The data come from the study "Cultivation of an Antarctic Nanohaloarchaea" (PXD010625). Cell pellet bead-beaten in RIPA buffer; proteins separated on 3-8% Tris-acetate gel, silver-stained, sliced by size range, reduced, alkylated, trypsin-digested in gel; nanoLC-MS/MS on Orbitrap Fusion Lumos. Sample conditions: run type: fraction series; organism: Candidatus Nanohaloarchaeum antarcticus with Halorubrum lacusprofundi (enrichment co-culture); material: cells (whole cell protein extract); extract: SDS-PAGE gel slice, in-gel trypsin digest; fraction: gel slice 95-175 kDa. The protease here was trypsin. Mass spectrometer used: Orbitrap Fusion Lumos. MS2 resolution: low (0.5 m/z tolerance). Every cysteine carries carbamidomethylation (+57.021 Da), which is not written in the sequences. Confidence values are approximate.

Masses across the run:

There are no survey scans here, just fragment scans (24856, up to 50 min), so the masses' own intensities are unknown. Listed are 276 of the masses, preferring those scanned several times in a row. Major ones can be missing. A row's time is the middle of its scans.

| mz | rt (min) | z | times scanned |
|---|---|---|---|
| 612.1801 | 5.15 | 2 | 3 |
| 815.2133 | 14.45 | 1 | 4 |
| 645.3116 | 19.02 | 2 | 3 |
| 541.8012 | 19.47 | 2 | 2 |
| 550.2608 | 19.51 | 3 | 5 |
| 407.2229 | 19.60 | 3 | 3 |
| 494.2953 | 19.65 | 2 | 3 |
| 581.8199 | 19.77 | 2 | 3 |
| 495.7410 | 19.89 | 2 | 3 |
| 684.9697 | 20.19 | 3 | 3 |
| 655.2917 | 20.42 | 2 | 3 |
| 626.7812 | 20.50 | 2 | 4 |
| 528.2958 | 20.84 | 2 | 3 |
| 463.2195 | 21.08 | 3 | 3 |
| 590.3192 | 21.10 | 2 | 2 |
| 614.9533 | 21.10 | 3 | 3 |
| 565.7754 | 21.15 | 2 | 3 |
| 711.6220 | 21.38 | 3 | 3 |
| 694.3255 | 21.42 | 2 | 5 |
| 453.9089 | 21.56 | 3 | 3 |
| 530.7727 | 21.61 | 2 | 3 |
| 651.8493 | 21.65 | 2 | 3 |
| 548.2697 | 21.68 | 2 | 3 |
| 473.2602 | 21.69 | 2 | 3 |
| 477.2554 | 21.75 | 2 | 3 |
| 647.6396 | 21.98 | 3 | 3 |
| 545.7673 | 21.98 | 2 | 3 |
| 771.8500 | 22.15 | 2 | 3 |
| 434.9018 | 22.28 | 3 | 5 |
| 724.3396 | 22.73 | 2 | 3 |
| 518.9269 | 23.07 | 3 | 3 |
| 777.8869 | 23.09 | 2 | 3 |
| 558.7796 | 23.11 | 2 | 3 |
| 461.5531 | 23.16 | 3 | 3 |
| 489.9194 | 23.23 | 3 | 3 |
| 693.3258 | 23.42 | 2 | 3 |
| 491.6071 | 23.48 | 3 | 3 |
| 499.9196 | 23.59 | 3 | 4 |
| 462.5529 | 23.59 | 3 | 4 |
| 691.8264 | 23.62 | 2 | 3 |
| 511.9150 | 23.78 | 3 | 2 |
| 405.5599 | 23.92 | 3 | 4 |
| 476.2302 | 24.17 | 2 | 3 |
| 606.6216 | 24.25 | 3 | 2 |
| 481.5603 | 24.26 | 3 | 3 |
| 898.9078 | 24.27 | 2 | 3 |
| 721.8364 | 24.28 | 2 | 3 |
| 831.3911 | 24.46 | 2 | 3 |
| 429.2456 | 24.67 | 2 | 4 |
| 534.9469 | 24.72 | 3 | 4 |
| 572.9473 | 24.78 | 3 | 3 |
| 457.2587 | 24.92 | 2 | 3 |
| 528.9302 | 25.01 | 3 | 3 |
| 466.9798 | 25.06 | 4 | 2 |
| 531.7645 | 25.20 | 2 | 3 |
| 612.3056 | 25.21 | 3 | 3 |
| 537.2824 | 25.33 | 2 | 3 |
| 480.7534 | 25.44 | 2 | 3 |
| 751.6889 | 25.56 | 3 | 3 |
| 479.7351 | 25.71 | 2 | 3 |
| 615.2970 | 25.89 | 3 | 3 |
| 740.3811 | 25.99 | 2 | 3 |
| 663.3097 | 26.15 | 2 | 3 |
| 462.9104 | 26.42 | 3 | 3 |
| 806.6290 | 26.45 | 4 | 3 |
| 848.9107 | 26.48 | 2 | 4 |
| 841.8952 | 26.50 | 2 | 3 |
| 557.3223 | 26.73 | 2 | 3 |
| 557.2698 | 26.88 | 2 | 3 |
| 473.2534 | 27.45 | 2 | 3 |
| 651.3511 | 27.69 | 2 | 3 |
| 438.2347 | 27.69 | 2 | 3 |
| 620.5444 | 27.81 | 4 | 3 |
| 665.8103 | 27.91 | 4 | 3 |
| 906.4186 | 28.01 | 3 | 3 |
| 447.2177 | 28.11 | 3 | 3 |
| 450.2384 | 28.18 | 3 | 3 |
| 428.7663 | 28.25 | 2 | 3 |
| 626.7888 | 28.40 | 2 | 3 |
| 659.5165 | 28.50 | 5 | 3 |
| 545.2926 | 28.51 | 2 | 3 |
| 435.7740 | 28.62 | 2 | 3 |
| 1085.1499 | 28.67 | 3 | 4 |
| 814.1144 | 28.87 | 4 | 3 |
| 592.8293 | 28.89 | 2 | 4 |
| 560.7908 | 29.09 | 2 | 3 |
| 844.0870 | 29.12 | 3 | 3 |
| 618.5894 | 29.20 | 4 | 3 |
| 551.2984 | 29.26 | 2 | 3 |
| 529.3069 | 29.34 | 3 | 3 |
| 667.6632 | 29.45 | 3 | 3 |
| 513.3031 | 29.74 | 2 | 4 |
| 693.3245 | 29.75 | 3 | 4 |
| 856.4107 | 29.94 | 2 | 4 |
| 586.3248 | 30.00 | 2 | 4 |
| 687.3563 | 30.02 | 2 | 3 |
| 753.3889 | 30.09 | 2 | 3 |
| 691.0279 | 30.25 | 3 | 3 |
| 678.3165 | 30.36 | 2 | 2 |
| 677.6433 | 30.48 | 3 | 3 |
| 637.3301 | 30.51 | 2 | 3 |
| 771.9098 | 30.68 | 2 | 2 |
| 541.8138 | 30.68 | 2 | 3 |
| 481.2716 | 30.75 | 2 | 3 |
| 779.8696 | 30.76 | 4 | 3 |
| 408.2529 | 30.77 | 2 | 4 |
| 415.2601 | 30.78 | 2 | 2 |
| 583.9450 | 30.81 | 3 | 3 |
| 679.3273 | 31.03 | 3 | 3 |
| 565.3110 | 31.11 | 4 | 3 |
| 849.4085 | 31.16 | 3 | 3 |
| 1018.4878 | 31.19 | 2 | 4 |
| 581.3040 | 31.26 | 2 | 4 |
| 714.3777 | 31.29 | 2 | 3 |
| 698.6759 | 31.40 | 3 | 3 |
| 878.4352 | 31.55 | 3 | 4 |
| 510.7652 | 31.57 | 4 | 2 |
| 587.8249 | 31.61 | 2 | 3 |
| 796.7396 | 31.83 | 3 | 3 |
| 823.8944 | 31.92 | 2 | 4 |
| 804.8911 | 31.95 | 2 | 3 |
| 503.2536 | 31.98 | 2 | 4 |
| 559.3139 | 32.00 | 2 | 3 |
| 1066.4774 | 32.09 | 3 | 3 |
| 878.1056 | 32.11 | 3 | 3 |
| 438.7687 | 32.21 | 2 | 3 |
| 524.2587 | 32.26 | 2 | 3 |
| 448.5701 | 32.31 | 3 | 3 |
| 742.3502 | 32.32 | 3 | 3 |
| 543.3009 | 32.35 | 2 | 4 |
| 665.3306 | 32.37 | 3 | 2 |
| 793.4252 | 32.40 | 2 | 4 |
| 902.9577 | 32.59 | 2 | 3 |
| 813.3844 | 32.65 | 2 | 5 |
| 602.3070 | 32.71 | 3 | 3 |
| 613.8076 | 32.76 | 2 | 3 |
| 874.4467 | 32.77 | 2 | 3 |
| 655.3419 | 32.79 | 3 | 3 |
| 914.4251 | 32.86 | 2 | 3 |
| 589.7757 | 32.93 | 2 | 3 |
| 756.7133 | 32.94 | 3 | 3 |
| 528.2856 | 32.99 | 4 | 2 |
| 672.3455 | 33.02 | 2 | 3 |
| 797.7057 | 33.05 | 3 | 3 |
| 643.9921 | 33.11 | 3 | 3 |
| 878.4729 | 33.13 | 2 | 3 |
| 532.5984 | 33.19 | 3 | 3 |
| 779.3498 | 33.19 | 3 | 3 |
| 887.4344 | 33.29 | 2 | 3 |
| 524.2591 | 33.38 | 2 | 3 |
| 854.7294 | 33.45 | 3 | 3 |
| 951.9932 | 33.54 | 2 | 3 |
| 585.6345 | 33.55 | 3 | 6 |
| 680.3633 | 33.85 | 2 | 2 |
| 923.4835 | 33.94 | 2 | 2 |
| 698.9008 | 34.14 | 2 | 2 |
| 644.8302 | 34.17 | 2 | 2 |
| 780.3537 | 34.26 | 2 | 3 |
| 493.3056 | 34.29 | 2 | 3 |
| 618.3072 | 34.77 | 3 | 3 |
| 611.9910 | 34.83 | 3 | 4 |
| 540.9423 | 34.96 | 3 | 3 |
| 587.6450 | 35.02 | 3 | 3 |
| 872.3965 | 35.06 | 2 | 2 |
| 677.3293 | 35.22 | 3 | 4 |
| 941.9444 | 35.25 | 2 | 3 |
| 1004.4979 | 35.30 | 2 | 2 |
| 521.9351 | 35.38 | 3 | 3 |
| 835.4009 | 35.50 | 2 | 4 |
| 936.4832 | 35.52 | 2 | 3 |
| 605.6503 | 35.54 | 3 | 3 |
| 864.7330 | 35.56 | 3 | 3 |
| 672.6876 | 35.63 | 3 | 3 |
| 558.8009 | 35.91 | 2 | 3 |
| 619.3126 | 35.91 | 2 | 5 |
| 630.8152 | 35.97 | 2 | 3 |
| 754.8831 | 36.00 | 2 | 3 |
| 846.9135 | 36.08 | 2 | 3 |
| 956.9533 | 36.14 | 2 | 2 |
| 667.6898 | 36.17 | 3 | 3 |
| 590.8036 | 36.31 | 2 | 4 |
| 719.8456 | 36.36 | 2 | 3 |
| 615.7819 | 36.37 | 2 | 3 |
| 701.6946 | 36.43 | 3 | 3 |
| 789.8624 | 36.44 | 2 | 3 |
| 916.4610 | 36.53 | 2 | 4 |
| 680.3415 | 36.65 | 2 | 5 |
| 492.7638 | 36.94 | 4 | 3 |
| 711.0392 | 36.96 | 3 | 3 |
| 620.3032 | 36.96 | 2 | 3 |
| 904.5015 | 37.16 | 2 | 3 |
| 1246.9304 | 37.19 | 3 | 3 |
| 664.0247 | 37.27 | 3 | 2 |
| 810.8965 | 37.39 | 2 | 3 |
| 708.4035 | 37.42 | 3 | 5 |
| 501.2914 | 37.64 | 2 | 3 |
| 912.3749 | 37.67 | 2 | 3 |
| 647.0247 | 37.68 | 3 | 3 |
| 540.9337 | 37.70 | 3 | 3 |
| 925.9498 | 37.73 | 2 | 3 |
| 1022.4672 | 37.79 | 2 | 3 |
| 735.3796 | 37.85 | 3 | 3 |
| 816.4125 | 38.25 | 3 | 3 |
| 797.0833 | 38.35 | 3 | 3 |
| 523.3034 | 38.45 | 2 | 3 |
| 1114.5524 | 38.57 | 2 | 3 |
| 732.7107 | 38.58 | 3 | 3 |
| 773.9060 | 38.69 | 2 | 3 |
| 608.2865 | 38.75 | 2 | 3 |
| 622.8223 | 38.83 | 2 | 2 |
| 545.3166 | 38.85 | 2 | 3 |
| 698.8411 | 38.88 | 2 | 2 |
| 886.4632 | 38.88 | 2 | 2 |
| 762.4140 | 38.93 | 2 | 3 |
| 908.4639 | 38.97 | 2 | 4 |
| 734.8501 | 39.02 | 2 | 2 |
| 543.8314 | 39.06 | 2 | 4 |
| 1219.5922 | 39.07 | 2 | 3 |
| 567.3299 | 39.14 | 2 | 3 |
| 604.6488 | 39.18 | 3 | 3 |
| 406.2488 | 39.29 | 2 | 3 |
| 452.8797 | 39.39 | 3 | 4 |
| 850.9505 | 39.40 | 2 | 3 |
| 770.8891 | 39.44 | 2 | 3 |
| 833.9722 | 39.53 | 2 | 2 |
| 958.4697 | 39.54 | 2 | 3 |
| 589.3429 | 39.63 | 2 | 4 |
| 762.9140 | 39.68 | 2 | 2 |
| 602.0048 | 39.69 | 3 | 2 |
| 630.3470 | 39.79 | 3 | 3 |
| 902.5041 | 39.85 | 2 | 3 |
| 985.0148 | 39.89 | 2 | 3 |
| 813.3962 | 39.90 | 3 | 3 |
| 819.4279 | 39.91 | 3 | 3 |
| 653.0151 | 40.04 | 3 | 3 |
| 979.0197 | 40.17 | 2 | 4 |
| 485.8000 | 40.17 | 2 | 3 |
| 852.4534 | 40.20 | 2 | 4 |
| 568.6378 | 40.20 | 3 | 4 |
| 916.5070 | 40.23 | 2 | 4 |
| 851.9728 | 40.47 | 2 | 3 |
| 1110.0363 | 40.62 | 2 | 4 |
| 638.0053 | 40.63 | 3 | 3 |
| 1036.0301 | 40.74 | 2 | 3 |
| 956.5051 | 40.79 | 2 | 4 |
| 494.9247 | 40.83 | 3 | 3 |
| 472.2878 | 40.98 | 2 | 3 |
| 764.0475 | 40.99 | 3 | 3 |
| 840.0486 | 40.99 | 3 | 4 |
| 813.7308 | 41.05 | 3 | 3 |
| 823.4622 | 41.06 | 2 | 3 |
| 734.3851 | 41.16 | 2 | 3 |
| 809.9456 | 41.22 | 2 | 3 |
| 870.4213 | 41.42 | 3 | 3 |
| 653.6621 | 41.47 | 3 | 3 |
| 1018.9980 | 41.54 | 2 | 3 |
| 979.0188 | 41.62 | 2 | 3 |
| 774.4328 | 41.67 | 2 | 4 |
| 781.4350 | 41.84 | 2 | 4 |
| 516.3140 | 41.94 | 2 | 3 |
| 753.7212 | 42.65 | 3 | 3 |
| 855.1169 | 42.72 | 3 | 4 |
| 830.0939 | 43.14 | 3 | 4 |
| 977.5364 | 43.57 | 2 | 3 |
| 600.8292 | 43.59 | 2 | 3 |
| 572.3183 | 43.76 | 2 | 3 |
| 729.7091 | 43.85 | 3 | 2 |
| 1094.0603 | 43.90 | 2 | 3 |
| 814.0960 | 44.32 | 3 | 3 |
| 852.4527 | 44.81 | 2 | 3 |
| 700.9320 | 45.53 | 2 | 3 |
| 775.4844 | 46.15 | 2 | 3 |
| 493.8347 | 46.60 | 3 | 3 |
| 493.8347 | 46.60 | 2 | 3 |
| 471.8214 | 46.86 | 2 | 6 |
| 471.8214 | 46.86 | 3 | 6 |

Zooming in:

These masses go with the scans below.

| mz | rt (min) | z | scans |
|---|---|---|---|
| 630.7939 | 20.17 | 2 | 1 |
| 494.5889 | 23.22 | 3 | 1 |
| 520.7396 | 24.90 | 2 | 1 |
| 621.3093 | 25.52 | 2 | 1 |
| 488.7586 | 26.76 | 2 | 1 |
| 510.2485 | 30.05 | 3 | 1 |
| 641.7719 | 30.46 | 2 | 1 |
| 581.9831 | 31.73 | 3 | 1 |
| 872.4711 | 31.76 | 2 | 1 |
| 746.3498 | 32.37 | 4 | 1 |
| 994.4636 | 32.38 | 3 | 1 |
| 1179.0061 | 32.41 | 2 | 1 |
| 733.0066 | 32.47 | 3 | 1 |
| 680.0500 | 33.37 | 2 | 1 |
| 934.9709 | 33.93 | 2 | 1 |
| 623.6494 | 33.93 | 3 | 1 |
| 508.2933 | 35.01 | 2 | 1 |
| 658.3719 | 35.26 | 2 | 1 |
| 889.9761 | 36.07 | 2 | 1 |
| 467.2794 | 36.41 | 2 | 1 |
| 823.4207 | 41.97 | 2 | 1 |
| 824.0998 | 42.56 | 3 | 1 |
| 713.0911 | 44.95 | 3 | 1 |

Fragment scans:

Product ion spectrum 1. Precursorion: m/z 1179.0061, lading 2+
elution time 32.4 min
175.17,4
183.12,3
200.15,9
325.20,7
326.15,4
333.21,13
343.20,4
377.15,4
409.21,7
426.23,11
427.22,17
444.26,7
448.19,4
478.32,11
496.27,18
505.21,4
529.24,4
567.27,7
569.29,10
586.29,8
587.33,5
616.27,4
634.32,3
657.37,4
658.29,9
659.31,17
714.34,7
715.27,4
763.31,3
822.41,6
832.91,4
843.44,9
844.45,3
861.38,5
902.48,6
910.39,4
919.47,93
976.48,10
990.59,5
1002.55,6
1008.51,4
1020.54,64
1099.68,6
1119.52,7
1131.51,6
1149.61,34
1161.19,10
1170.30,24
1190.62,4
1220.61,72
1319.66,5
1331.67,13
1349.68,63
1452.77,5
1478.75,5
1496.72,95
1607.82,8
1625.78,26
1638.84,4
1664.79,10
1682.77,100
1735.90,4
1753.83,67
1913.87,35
Explained peaks:
  175.17 y1
  333.21 y3
  496.27 y4
  659.31 y5
  822.41 y6
  919.47 y7
  1020.54 y8
  1149.61 y9
  1220.61 y10
  1349.68 y11
  1496.72 y12
  1625.78 y13
  1682.77 y14
  1753.83 y15
  1913.87 y16
  343.20 b3
  444.26 b4
  861.38 b8
  1008.51 b9
  478.32 y4-H2O
  902.48 y7-NH3
  1002.55 y8-H2O
  1131.51 y9-H2O
  1331.67 y11-H2O
  1478.75 y12-H2O
  1607.82 y13-H2O
  1664.79 y14-H2O
  832.91 y14-H2O^2
  1735.90 y15-H2O
  325.20 b3-H2O
  426.23 b4-H2O
  427.22 b4-NH3
  586.29 b5-H2O
  657.37 b6-H2O
  658.29 b6-NH3
  714.34 b7-H2O
  843.44 b8-H2O
  990.59 b9-H2O
  1119.52 b10-H2O
  1190.62 b11-H2O
  1319.66 b12-H2O
  200.15 a2
  1170.30 parent-H2O^2
Best candidate: QVDTCAGEFEAETPYYYSAR (confidence 99%)

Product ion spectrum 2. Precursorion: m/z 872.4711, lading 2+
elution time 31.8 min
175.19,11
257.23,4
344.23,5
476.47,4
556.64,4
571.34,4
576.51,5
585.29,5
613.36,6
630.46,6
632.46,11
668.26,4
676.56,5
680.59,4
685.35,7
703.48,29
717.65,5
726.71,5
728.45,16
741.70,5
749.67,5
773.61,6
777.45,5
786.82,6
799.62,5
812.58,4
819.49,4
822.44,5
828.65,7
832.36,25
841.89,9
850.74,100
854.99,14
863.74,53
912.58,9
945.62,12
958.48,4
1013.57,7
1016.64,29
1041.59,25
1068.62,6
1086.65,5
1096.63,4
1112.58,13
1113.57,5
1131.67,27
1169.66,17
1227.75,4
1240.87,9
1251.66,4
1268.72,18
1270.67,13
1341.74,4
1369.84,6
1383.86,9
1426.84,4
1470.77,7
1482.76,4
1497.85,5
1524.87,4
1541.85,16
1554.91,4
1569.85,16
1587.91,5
Explained peaks:
  175.19 y1
  476.47 y4
  632.46 y6
  703.48 y7
  832.36 y8
  945.62 y9
  1016.64 y10
  1131.67 y11
  344.23 b4
  613.36 b6
  728.45 b7
  912.58 b9
  1041.59 b10
  1112.58 b11
  1169.66 b12
  1268.72 b13
  1369.84 b14
  1470.77 b15
  1569.85 b16
  257.23 y2-NH3
  1270.67 y12-NH3
  1383.86 y13-NH3
  1497.85 y14-NH3
  1554.91 y15-NH3
  1251.66 b13-NH3
  1013.57 a10
  1341.74 a14
  1541.85 a16
  863.74 parent-H2O^2
Best candidate: TAGNLRDALEAGVTTVR (confidence 99%)

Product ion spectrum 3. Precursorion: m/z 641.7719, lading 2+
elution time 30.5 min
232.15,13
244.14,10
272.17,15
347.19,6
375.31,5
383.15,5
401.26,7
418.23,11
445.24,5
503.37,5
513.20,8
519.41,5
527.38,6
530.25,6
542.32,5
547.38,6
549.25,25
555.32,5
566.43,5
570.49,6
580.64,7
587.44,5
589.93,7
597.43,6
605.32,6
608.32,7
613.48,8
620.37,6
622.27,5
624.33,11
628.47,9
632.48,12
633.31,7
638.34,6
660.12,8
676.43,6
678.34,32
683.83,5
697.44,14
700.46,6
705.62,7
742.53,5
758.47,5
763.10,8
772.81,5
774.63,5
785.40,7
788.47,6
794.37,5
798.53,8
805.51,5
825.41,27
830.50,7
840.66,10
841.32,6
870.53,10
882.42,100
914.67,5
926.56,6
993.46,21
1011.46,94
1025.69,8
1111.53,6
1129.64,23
Explained peaks:
  232.15 y2
  347.19 y3
  418.23 y4
  549.25 y5
  678.34 y6
  825.41 y7
  882.42 y8
  1011.46 y9
  272.17 b3
  605.32 b6
  993.46 y9-H2O
  383.15 b4-H2O
  244.14 a3
Best candidate: DGVEGFEMADGR (confidence 99%)

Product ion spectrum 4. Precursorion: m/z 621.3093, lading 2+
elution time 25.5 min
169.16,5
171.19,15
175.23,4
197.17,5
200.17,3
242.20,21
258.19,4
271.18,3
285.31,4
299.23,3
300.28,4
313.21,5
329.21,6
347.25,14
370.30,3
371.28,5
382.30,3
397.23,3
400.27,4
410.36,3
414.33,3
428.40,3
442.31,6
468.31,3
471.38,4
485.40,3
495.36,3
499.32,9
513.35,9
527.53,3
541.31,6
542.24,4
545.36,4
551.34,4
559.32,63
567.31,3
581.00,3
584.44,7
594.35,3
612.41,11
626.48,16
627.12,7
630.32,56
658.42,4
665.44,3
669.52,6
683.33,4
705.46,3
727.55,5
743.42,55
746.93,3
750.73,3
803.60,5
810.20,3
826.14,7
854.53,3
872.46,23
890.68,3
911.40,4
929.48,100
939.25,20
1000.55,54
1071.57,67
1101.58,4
Explained peaks:
  175.23 y1
  347.25 y3
  559.32 y5
  630.32 y6
  743.42 y7
  872.46 y8
  929.48 y9
  1000.55 y10
  1071.57 y11
  171.19 b2
  242.20 b3
  313.21 b4
  370.30 b5
  499.32 b6
  683.33 b8
  329.21 y3-H2O
  541.31 y5-H2O
  854.53 y8-H2O
  911.40 y9-H2O
  594.35 b7-H2O
  665.44 b8-H2O
  285.31 a4
  584.44 a7
Best candidate: AVAAGELAPDGDR (confidence 99%)

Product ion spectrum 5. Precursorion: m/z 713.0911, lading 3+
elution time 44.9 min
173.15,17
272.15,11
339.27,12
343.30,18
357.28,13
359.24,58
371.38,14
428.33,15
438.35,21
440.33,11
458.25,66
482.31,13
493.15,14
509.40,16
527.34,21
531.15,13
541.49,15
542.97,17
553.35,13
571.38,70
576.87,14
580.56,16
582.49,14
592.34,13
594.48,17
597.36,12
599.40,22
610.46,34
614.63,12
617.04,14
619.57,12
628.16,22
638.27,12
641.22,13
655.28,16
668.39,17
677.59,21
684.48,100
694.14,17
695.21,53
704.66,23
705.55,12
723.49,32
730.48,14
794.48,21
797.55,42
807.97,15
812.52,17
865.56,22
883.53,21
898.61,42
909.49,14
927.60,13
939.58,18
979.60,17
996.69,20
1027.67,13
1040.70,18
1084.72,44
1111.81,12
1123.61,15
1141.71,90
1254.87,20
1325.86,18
Explained peaks:
  359.24 y3
  458.25 y4
  571.38 y5
  684.48 y6
  797.55 y7
  898.61 y8
  1027.67 y9
  1084.72 y10
  542.97 y10^2
  1141.71 y11
  1254.87 y12
  628.16 y12^2
  1325.86 y13
  272.15 b3
  343.30 b4
  527.34 b6
  812.52 b9
  883.53 b10
  996.69 b11
  440.33 y4-H2O
  553.35 y5-H2O
  438.35 b5-H2O
  509.40 b6-H2O
  610.46 b7-H2O
  723.49 b8-H2O
  794.48 b9-H2O
  865.56 b10-H2O
  173.15 a2
  428.33 a5
Best candidate: TVAAIATIAAIGGETLILVPSR (confidence 99%)

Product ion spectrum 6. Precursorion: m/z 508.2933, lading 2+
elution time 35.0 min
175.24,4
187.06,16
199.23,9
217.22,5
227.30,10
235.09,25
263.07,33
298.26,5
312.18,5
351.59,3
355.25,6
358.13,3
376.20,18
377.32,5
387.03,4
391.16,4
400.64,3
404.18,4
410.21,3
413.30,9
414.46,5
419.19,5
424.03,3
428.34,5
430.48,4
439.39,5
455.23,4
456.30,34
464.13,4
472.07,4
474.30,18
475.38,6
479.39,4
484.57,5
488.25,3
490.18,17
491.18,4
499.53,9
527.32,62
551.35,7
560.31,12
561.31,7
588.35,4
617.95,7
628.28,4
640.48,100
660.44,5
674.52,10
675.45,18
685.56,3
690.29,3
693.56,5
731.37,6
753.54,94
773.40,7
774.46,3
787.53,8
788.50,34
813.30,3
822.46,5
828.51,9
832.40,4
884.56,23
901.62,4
Explained peaks:
  175.24 y1
  456.30 y4
  527.32 y5
  640.48 y6
  753.54 y7
  884.56 y8
  263.07 b2
  376.20 b3
  560.31 b5
  358.13 b3-H2O
  235.09 a2
  499.53 parent-H2O^2
Best candidate: MMILAPAIR (confidence 98%)

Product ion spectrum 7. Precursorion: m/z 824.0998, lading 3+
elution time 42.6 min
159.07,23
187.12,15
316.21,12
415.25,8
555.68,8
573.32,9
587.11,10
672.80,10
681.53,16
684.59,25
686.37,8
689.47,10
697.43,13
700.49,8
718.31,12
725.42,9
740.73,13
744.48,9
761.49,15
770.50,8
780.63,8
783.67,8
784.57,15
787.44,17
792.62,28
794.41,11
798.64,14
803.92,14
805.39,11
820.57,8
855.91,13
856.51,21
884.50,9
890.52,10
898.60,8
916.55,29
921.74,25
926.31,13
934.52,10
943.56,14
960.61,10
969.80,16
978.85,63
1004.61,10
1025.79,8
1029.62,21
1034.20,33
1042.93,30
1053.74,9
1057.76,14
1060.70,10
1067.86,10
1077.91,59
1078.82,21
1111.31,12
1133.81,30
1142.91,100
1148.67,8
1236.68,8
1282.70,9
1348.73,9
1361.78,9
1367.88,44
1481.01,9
Explained peaks:
  573.32 y5
  686.37 y6
  787.44 y7
  916.55 y8
  1029.62 y9
  1367.88 y12
  684.59 y12^2
  1481.01 y13
  798.64 y14^2
  855.91 y15^2
  921.74 y16^2
  978.85 y17^2
  1042.93 y18^2
  1142.91 y20^2
  187.12 b2
  316.21 b3
  770.50 y7-NH3
  898.60 y8-H2O
  1133.81 y20-H2O^2
  1004.61 b18-H2O^2
  1077.91 b19^2 or y19^2
Best candidate: SVEAQNMDDLPKLIETLQQVAK (confidence 99%)

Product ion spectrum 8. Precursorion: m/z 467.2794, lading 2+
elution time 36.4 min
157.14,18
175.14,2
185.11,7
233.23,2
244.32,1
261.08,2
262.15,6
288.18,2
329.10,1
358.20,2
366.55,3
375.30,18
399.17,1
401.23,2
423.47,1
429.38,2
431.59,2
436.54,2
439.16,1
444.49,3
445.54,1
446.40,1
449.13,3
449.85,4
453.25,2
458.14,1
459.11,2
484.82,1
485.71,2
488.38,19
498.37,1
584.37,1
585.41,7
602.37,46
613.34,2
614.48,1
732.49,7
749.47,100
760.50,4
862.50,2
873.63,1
Explained peaks:
  175.14 y1
  288.18 y2
  375.30 y3
  488.38 y4
  602.37 y5
  749.47 y6
  862.50 y7
  185.11 b2
  358.20 y3-NH3
  585.41 y5-NH3
  732.49 y6-NH3
  157.14 a2 or y1-H2O
Best candidate: ALFNLSLR (confidence 99%)

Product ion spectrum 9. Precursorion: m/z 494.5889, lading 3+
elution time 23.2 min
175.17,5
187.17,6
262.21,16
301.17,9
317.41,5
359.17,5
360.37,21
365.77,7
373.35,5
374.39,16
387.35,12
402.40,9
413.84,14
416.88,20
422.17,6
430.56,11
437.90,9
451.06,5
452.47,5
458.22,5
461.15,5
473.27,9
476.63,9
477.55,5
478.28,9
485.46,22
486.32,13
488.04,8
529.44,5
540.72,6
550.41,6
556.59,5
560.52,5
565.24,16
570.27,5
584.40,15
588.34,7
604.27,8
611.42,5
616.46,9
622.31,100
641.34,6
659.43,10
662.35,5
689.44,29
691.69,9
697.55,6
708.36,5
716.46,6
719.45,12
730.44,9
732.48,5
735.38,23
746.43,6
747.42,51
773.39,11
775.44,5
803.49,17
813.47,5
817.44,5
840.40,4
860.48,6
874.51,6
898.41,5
Explained peaks:
  175.17 y1
  262.21 y2
  478.28 y4
  565.24 y5
  622.31 y6
  735.38 y7
  898.41 y8
  584.40 b5
  747.42 b6
  374.39 b6^2
  860.48 b7
  604.27 y6-H2O
  730.44 b6-NH3
Best candidate: KRPAMYIGSTDSR (confidence 99%)

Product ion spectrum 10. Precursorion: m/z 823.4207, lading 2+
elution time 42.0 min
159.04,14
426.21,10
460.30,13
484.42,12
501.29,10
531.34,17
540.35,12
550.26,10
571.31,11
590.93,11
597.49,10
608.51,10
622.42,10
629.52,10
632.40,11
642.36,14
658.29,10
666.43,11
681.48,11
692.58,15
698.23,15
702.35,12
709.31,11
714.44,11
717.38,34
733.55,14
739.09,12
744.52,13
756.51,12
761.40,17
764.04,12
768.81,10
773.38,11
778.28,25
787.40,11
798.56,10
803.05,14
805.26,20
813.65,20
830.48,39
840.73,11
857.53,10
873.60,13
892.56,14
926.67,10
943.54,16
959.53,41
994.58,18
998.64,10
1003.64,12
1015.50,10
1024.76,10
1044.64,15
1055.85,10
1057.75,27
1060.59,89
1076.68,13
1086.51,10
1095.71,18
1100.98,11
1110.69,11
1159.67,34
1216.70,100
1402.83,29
Explained peaks:
  460.30 y4
  531.34 y5
  717.38 y6
  830.48 y7
  959.53 y8
  1060.59 y9
  1159.67 y10
  1216.70 y11
  1402.83 y12
  159.04 imm. W
Best candidate: GSVWGVTELWAAVDR (confidence 99%)

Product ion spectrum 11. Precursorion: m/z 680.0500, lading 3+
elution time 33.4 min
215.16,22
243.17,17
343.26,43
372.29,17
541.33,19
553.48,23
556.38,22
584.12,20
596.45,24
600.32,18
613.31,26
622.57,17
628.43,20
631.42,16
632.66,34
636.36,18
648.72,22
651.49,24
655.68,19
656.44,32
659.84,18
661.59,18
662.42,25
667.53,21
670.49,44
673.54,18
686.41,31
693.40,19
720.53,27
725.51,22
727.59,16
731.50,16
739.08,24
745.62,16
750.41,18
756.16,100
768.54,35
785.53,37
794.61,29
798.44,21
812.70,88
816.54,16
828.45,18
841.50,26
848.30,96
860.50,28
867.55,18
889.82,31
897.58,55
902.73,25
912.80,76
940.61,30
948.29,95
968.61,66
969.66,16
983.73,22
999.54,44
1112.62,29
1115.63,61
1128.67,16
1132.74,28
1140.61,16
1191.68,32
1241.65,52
Explained peaks: none made
Best candidate: unassigned

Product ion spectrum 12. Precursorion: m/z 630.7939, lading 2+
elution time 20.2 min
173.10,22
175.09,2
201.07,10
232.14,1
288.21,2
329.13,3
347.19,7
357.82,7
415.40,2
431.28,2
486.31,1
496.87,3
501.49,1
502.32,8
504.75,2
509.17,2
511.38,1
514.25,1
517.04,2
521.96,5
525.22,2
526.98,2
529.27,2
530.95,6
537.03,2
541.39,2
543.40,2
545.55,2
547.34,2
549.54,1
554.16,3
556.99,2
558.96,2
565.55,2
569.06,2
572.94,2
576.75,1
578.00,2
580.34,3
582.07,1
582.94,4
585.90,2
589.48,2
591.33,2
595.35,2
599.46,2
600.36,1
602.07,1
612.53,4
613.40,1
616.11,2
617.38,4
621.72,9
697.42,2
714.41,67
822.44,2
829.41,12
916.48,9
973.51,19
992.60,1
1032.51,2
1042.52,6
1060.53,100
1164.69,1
Explained peaks:
  431.28 y4
  502.32 y5
  617.38 y6
  714.41 y7
  357.82 y7^2
  829.41 y8
  415.40 y8^2
  916.48 y9
  973.51 y10
  1060.53 y11
  530.95 y11^2
  580.34 y12^2
  201.07 b2
  288.21 b3
  547.34 b6
  599.46 y6-H2O
  1042.52 y11-H2O
  521.96 y11-H2O^2
  529.27 b6-H2O
  173.10 a2
  621.72 parent-H2O^2
Best candidate: TVSGSDPDANAAR (confidence 99%)

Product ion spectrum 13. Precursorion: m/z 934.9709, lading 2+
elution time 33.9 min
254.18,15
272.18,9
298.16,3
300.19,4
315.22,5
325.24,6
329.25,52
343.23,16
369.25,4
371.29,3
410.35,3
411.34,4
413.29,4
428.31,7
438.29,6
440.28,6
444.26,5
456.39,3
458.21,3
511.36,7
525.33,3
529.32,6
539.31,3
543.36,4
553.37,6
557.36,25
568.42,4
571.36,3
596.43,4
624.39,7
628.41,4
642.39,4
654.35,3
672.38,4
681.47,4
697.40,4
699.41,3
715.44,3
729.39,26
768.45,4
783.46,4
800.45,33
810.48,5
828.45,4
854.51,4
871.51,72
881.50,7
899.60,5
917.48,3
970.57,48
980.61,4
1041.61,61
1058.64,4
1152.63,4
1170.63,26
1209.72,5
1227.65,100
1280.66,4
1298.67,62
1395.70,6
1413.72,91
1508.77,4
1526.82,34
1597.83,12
Explained peaks:
  329.25 y3
  444.26 y4
  557.36 y5
  672.38 y6
  729.39 y7
  800.45 y8
  871.51 y9
  970.57 y10
  1041.61 y11
  1170.63 y12
  1227.65 y13
  1298.67 y14
  1413.72 y15
  1526.82 y16
  343.23 b4
  456.39 b5
  571.36 b6
  642.39 b7
  699.41 b8
  828.45 b9
  899.60 b10
  539.31 y5-H2O
  654.35 y6-H2O
  783.46 y8-NH3
  854.51 y9-NH3
  1152.63 y12-H2O
  1209.72 y13-H2O
  1280.66 y14-H2O
  1395.70 y15-H2O
  1508.77 y16-H2O
  325.24 b4-H2O
  438.29 b5-H2O
  553.37 b6-H2O
  624.39 b7-H2O
  681.47 b8-H2O
  810.48 b9-H2O
  881.50 b10-H2O
  980.61 b11-H2O
  315.22 a4
  428.31 a5
  543.36 a6
  254.18 b3-H2O or y2-H2O
  272.18 y2 or b3
  1597.83 y17 or b18
Best candidate: GTLALDAGEAVAAGDIDGPR (confidence 99%)

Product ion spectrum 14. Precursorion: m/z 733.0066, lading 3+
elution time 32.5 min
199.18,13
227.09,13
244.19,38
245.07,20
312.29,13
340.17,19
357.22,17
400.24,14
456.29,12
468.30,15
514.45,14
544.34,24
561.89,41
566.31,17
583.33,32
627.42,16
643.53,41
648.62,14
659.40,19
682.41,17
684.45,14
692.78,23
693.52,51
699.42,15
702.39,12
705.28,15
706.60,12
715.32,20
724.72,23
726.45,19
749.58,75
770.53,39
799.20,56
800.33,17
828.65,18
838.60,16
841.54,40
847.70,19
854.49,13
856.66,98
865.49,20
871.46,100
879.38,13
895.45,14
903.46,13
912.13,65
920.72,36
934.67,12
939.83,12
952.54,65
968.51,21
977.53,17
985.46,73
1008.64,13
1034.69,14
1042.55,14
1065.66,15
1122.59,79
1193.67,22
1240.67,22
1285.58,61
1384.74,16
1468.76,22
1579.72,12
Explained peaks:
  244.19 y2
  544.34 y5
  659.40 y6
  871.46 y8
  985.46 y9
  1122.59 y10
  561.89 y10^2
  1285.58 y11
  643.53 y11^2
  1384.74 y12
  692.78 y12^2
  749.58 y13^2
  799.20 y14^2
  856.66 y15^2
  920.72 y16^2
  1034.69 y18^2
  1579.72 y14-NH3
  340.17 b3-H2O
  468.30 b4-H2O
  583.33 b5-H2O
  682.41 b6-H2O
  895.45 b8-NH3
  227.09 b2-H2O or y2-NH3
Best candidate: EDLQDVLVYHNPDDGNEPK (confidence 99%)

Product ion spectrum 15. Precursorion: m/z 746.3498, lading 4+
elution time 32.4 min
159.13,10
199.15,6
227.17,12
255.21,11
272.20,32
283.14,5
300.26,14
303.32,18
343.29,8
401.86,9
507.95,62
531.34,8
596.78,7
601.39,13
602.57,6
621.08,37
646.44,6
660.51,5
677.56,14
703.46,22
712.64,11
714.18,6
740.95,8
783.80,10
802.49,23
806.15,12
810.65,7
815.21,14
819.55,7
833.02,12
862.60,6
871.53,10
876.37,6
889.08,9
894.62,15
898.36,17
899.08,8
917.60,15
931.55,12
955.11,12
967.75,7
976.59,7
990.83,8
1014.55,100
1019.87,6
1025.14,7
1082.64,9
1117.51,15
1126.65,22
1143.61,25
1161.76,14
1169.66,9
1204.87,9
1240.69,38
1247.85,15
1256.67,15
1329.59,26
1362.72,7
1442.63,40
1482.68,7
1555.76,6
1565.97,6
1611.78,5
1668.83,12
Explained peaks:
  303.32 y2
  531.34 y4
  646.44 y5
  703.46 y6
  802.49 y7
  401.86 y7^2
  917.60 y8
  1014.55 y9
  507.95 y9^2
  1143.61 y10
  1240.69 y11
  621.08 y11^2
  677.56 y12^2
  1565.97 y14
  783.80 y14^2
  967.75 y17^2
  1025.14 y18^2
  1082.64 y19^2
  1161.76 y21^2
  300.26 b2
  660.51 b6
  815.21 b15^2
  871.53 b16^2
  1611.78 b15-NH3
  806.15 b15-H2O^2
  862.60 b16-H2O^2
  272.20 a2
  159.13 imm. W
Best candidate: WLGESSASDDRPDPDLPEPDVGDLDKR picked at isotope +1 (confidence 99%)

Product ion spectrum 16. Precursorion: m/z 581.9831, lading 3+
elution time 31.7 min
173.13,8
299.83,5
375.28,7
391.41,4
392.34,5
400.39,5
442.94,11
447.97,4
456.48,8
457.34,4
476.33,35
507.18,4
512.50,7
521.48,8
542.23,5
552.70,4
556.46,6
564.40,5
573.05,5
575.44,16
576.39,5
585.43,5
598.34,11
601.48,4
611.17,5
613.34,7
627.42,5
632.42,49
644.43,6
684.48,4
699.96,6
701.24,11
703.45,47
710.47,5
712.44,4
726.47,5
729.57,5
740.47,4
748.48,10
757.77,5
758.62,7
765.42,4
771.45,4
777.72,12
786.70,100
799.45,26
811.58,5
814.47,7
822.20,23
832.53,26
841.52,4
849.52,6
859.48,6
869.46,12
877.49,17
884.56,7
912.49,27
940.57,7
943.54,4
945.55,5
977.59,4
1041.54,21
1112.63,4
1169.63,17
Same neutral mass as scan 2, at another charge and at about the same time. Recurring here: scan 2's b10, b11, b12, y4, y6, y7, y8 and y9.
Explained peaks:
  375.28 y3
  476.33 y4
  575.44 y5
  632.42 y6
  703.45 y7
  832.53 y8
  945.55 y9
  644.43 y12^2
  701.24 y13^2
  786.70 y15^2
  822.20 y16^2
  173.13 b2
  613.34 b6
  799.45 b8
  400.39 b8^2
  912.49 b9
  1041.54 b10
  521.48 b10^2
  1112.63 b11
  1169.63 b12
  814.47 y8-H2O
  710.47 b7-H2O
  576.39 y5 M+1
Best candidate: TAGNLRDALEAGVTTVR (confidence 99%)

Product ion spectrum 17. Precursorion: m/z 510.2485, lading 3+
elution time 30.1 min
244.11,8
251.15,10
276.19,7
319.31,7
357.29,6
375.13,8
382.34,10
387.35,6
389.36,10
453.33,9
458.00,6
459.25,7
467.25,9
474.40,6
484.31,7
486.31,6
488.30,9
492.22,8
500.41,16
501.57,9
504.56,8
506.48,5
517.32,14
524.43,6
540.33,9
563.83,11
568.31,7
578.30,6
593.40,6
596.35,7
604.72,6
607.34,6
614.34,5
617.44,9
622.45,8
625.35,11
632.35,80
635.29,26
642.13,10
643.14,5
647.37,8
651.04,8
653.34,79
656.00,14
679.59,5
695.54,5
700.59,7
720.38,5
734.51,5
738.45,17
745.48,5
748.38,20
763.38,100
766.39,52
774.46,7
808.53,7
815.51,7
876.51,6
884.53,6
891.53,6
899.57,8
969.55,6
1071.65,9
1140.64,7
Explained peaks:
  276.19 y2
  389.36 y3
  517.32 y4
  632.35 y5
  763.38 y6
  382.34 y6^2
  876.51 y7
  251.15 b2
  596.35 b5
  653.34 b6
  766.39 b7
  1140.64 b10
  614.34 y5-H2O
  578.30 b5-H2O
  635.29 b6-H2O
  748.38 b7-H2O
  568.31 a5
  467.25 b4 or y8^2
  504.56 parent-H2O^3
Best candidate: LHTDEGLMDQLEK (confidence 99%)

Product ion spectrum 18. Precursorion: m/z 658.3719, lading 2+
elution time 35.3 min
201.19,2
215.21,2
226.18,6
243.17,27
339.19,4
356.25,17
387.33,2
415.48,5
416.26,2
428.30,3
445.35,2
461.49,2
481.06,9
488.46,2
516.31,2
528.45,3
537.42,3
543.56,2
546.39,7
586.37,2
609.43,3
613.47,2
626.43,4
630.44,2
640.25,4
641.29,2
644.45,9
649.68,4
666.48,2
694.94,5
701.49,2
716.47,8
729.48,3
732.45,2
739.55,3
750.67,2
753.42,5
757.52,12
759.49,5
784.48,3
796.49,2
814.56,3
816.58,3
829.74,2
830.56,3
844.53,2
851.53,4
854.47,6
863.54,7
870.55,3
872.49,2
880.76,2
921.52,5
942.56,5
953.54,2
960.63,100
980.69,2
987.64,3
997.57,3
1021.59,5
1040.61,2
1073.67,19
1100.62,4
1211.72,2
Explained peaks:
  445.35 y4
  546.39 y5
  716.47 y7
  863.54 y8
  960.63 y9
  481.06 y9^2
  1073.67 y10
  537.42 y10^2
  243.17 b2
  356.25 b3
  428.30 y4-NH3
  942.56 y9-H2O
  226.18 b2-NH3
  339.19 b3-NH3
  753.42 b7-NH3
  854.47 b8-NH3
  215.21 a2
Best candidate: NQLPFGITQIGK (confidence 99%)

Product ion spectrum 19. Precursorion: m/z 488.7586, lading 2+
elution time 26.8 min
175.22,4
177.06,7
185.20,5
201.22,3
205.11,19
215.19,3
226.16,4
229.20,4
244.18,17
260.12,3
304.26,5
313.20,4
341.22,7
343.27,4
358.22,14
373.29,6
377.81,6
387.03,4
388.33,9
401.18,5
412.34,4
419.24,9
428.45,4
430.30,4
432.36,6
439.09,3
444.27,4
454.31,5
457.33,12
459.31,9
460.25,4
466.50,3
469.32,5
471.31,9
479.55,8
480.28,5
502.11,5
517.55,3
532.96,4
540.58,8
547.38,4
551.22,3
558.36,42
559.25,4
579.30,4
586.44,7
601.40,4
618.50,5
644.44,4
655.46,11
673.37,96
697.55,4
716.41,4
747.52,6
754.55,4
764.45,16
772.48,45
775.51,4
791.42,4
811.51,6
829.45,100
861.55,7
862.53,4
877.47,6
Explained peaks:
  244.18 y2
  358.22 y3
  457.33 y4
  558.36 y5
  673.37 y6
  772.48 y7
  829.45 y8
  205.11 b2
  304.26 b3
  419.24 b4
  226.16 y2-H2O
  341.22 y3-NH3
  811.51 y8-H2O
  401.18 b4-H2O
  601.40 b6-H2O
  716.41 b7-NH3
  177.06 a2
  559.25 y5 M+1
Best candidate: FGVDTVNPK (confidence 99%)

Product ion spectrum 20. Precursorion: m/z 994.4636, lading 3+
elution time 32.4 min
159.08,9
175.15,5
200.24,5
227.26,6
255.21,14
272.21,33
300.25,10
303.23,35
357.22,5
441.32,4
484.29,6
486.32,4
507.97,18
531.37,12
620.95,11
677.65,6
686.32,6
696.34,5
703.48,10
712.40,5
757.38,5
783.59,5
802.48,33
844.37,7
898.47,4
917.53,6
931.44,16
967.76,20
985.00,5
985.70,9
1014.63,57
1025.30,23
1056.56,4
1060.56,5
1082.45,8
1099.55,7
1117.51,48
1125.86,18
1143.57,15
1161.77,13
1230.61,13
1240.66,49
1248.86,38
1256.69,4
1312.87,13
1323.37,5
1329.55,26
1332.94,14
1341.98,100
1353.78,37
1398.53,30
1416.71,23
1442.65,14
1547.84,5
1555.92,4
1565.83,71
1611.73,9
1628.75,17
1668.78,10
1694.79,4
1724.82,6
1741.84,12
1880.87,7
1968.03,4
Explained peaks:
  175.15 y1
  303.23 y2
  531.37 y4
  703.48 y6
  802.48 y7
  917.53 y8
  1014.63 y9
  507.97 y9^2
  1143.57 y10
  1240.66 y11
  620.95 y11^2
  1353.78 y12
  1565.83 y14
  783.59 y14^2
  967.76 y17^2
  1025.30 y18^2
  1125.86 y20^2
  1161.77 y21^2
  1248.86 y23^2
  1312.87 y24^2
  1341.98 y25^2
  1398.53 y26^2
  300.25 b2
  357.22 b3
  486.32 b4
  1416.71 b13
  757.38 b14^2
  1628.75 b15
  1741.84 b16
  1968.03 b18
  686.32 y6-NH3
  1547.84 y14-H2O
  1332.94 y25-H2O^2
  1611.73 b15-NH3
  1724.82 b16-NH3
  272.21 a2
  159.08 imm. W
Best candidate: WLGESSASDDRPDPDLPEPDVGDLDKR (confidence 99%)

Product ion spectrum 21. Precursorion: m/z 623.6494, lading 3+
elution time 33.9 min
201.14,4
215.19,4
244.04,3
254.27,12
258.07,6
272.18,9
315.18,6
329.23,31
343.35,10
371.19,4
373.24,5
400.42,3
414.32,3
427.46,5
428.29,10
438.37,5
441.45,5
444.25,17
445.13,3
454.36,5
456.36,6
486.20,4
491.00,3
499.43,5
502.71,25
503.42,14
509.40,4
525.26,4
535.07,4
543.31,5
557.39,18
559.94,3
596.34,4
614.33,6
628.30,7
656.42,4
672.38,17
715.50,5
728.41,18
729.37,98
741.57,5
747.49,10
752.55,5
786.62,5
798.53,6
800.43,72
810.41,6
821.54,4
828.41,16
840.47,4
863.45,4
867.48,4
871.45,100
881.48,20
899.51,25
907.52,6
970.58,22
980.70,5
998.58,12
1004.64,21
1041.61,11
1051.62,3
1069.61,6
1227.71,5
The same neutral mass as scan 13, in a different charge state and at about the same time. Shared peaks include scan 13's y5, y6, y7, y8, y9, y10, y11 and y13.
Explained peaks:
  329.23 y3
  444.25 y4
  557.39 y5
  672.38 y6
  729.37 y7
  800.43 y8
  871.45 y9
  970.58 y10
  1041.61 y11
  1227.71 y13
  343.35 b4
  456.36 b5
  828.41 b9
  899.51 b10
  998.58 b11
  1069.61 b12
  438.37 b5-H2O
  810.41 b9-H2O
  881.48 b10-H2O
  1051.62 b12-H2O
  428.29 a5
  254.27 b3-H2O or y2-H2O
  272.18 y2 or b3
  445.13 y4 M+1
Best candidate: GTLALDAGEAVAAGDIDGPR (confidence 99%)

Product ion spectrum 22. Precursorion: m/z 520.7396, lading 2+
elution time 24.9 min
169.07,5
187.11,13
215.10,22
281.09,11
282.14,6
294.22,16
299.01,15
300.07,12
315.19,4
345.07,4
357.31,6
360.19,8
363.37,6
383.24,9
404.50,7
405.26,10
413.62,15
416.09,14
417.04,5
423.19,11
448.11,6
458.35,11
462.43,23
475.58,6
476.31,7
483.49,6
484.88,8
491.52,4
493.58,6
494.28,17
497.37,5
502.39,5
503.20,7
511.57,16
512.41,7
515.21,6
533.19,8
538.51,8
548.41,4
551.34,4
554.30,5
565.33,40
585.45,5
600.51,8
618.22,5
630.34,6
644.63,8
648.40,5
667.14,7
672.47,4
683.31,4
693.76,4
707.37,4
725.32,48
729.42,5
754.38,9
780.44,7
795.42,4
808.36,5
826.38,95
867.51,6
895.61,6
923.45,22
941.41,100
Explained peaks:
  294.22 y2
  423.19 y3
  494.28 y4
  565.33 y5
  725.32 y6
  826.38 y7
  413.62 y7^2
  941.41 y8
  215.10 b2
  618.22 b6
  405.26 y3-H2O
  707.37 y6-H2O
  808.36 y7-H2O
  923.45 y8-H2O
  462.43 y8-H2O^2
  187.11 a2
  511.57 parent-H2O^2
Best candidate: VDTCAAEFK (confidence 99%)

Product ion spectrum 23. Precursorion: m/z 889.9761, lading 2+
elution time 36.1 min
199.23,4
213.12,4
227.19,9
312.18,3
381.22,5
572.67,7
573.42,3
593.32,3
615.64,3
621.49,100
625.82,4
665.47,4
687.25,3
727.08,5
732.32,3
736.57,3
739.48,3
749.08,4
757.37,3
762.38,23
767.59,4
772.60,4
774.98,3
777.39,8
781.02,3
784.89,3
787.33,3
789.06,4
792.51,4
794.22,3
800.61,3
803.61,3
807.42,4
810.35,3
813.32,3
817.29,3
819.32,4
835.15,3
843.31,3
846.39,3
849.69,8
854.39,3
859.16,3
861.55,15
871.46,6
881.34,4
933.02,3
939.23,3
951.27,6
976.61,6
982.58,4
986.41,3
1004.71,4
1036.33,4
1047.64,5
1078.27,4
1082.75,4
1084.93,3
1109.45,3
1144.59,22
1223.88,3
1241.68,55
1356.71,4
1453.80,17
Explained peaks:
  665.47 y6
  762.38 y7
  861.55 y8
  976.61 y9
  1047.64 y10
  1144.59 y11
  1241.68 y12
  621.49 y12^2
  1356.71 y13
  1453.80 y14
  777.39 y15^2
  227.19 b2
  803.61 b8
  199.23 a2
Best candidate: LIVPDPPADVPFASNAR (confidence 99%)

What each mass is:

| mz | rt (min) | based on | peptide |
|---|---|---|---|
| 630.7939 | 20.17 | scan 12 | TVSGSDPDANAAR |
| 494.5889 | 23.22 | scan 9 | KRPAMYIGSTDSR |
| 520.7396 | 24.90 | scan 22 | VDTCAAEFK |
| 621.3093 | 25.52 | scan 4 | AVAAGELAPDGDR |
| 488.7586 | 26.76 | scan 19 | FGVDTVNPK |
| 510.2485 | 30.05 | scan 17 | LHTDEGLMDQLEK |
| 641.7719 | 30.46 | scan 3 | DGVEGFEMADGR |
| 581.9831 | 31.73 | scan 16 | TAGNLRDALEAGVTTVR |
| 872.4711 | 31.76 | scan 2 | TAGNLRDALEAGVTTVR |
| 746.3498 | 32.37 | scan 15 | WLGESSASDDRPDPDLPEPDVGDLDKR picked at isotope +1 |
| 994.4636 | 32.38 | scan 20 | WLGESSASDDRPDPDLPEPDVGDLDKR |
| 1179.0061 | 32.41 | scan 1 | QVDTCAGEFEAETPYYYSAR |
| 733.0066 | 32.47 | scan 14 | EDLQDVLVYHNPDDGNEPK |
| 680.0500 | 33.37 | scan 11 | unknown |
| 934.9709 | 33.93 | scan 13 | GTLALDAGEAVAAGDIDGPR |
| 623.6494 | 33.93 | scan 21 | GTLALDAGEAVAAGDIDGPR |
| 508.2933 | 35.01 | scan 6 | MMILAPAIR |
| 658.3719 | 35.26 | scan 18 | NQLPFGITQIGK |
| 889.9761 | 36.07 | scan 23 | LIVPDPPADVPFASNAR |
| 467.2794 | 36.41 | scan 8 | ALFNLSLR |
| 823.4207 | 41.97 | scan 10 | GSVWGVTELWAAVDR |
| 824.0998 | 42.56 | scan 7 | SVEAQNMDDLPKLIETLQQVAK |
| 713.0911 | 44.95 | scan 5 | TVAAIATIAAIGGETLILVPSR |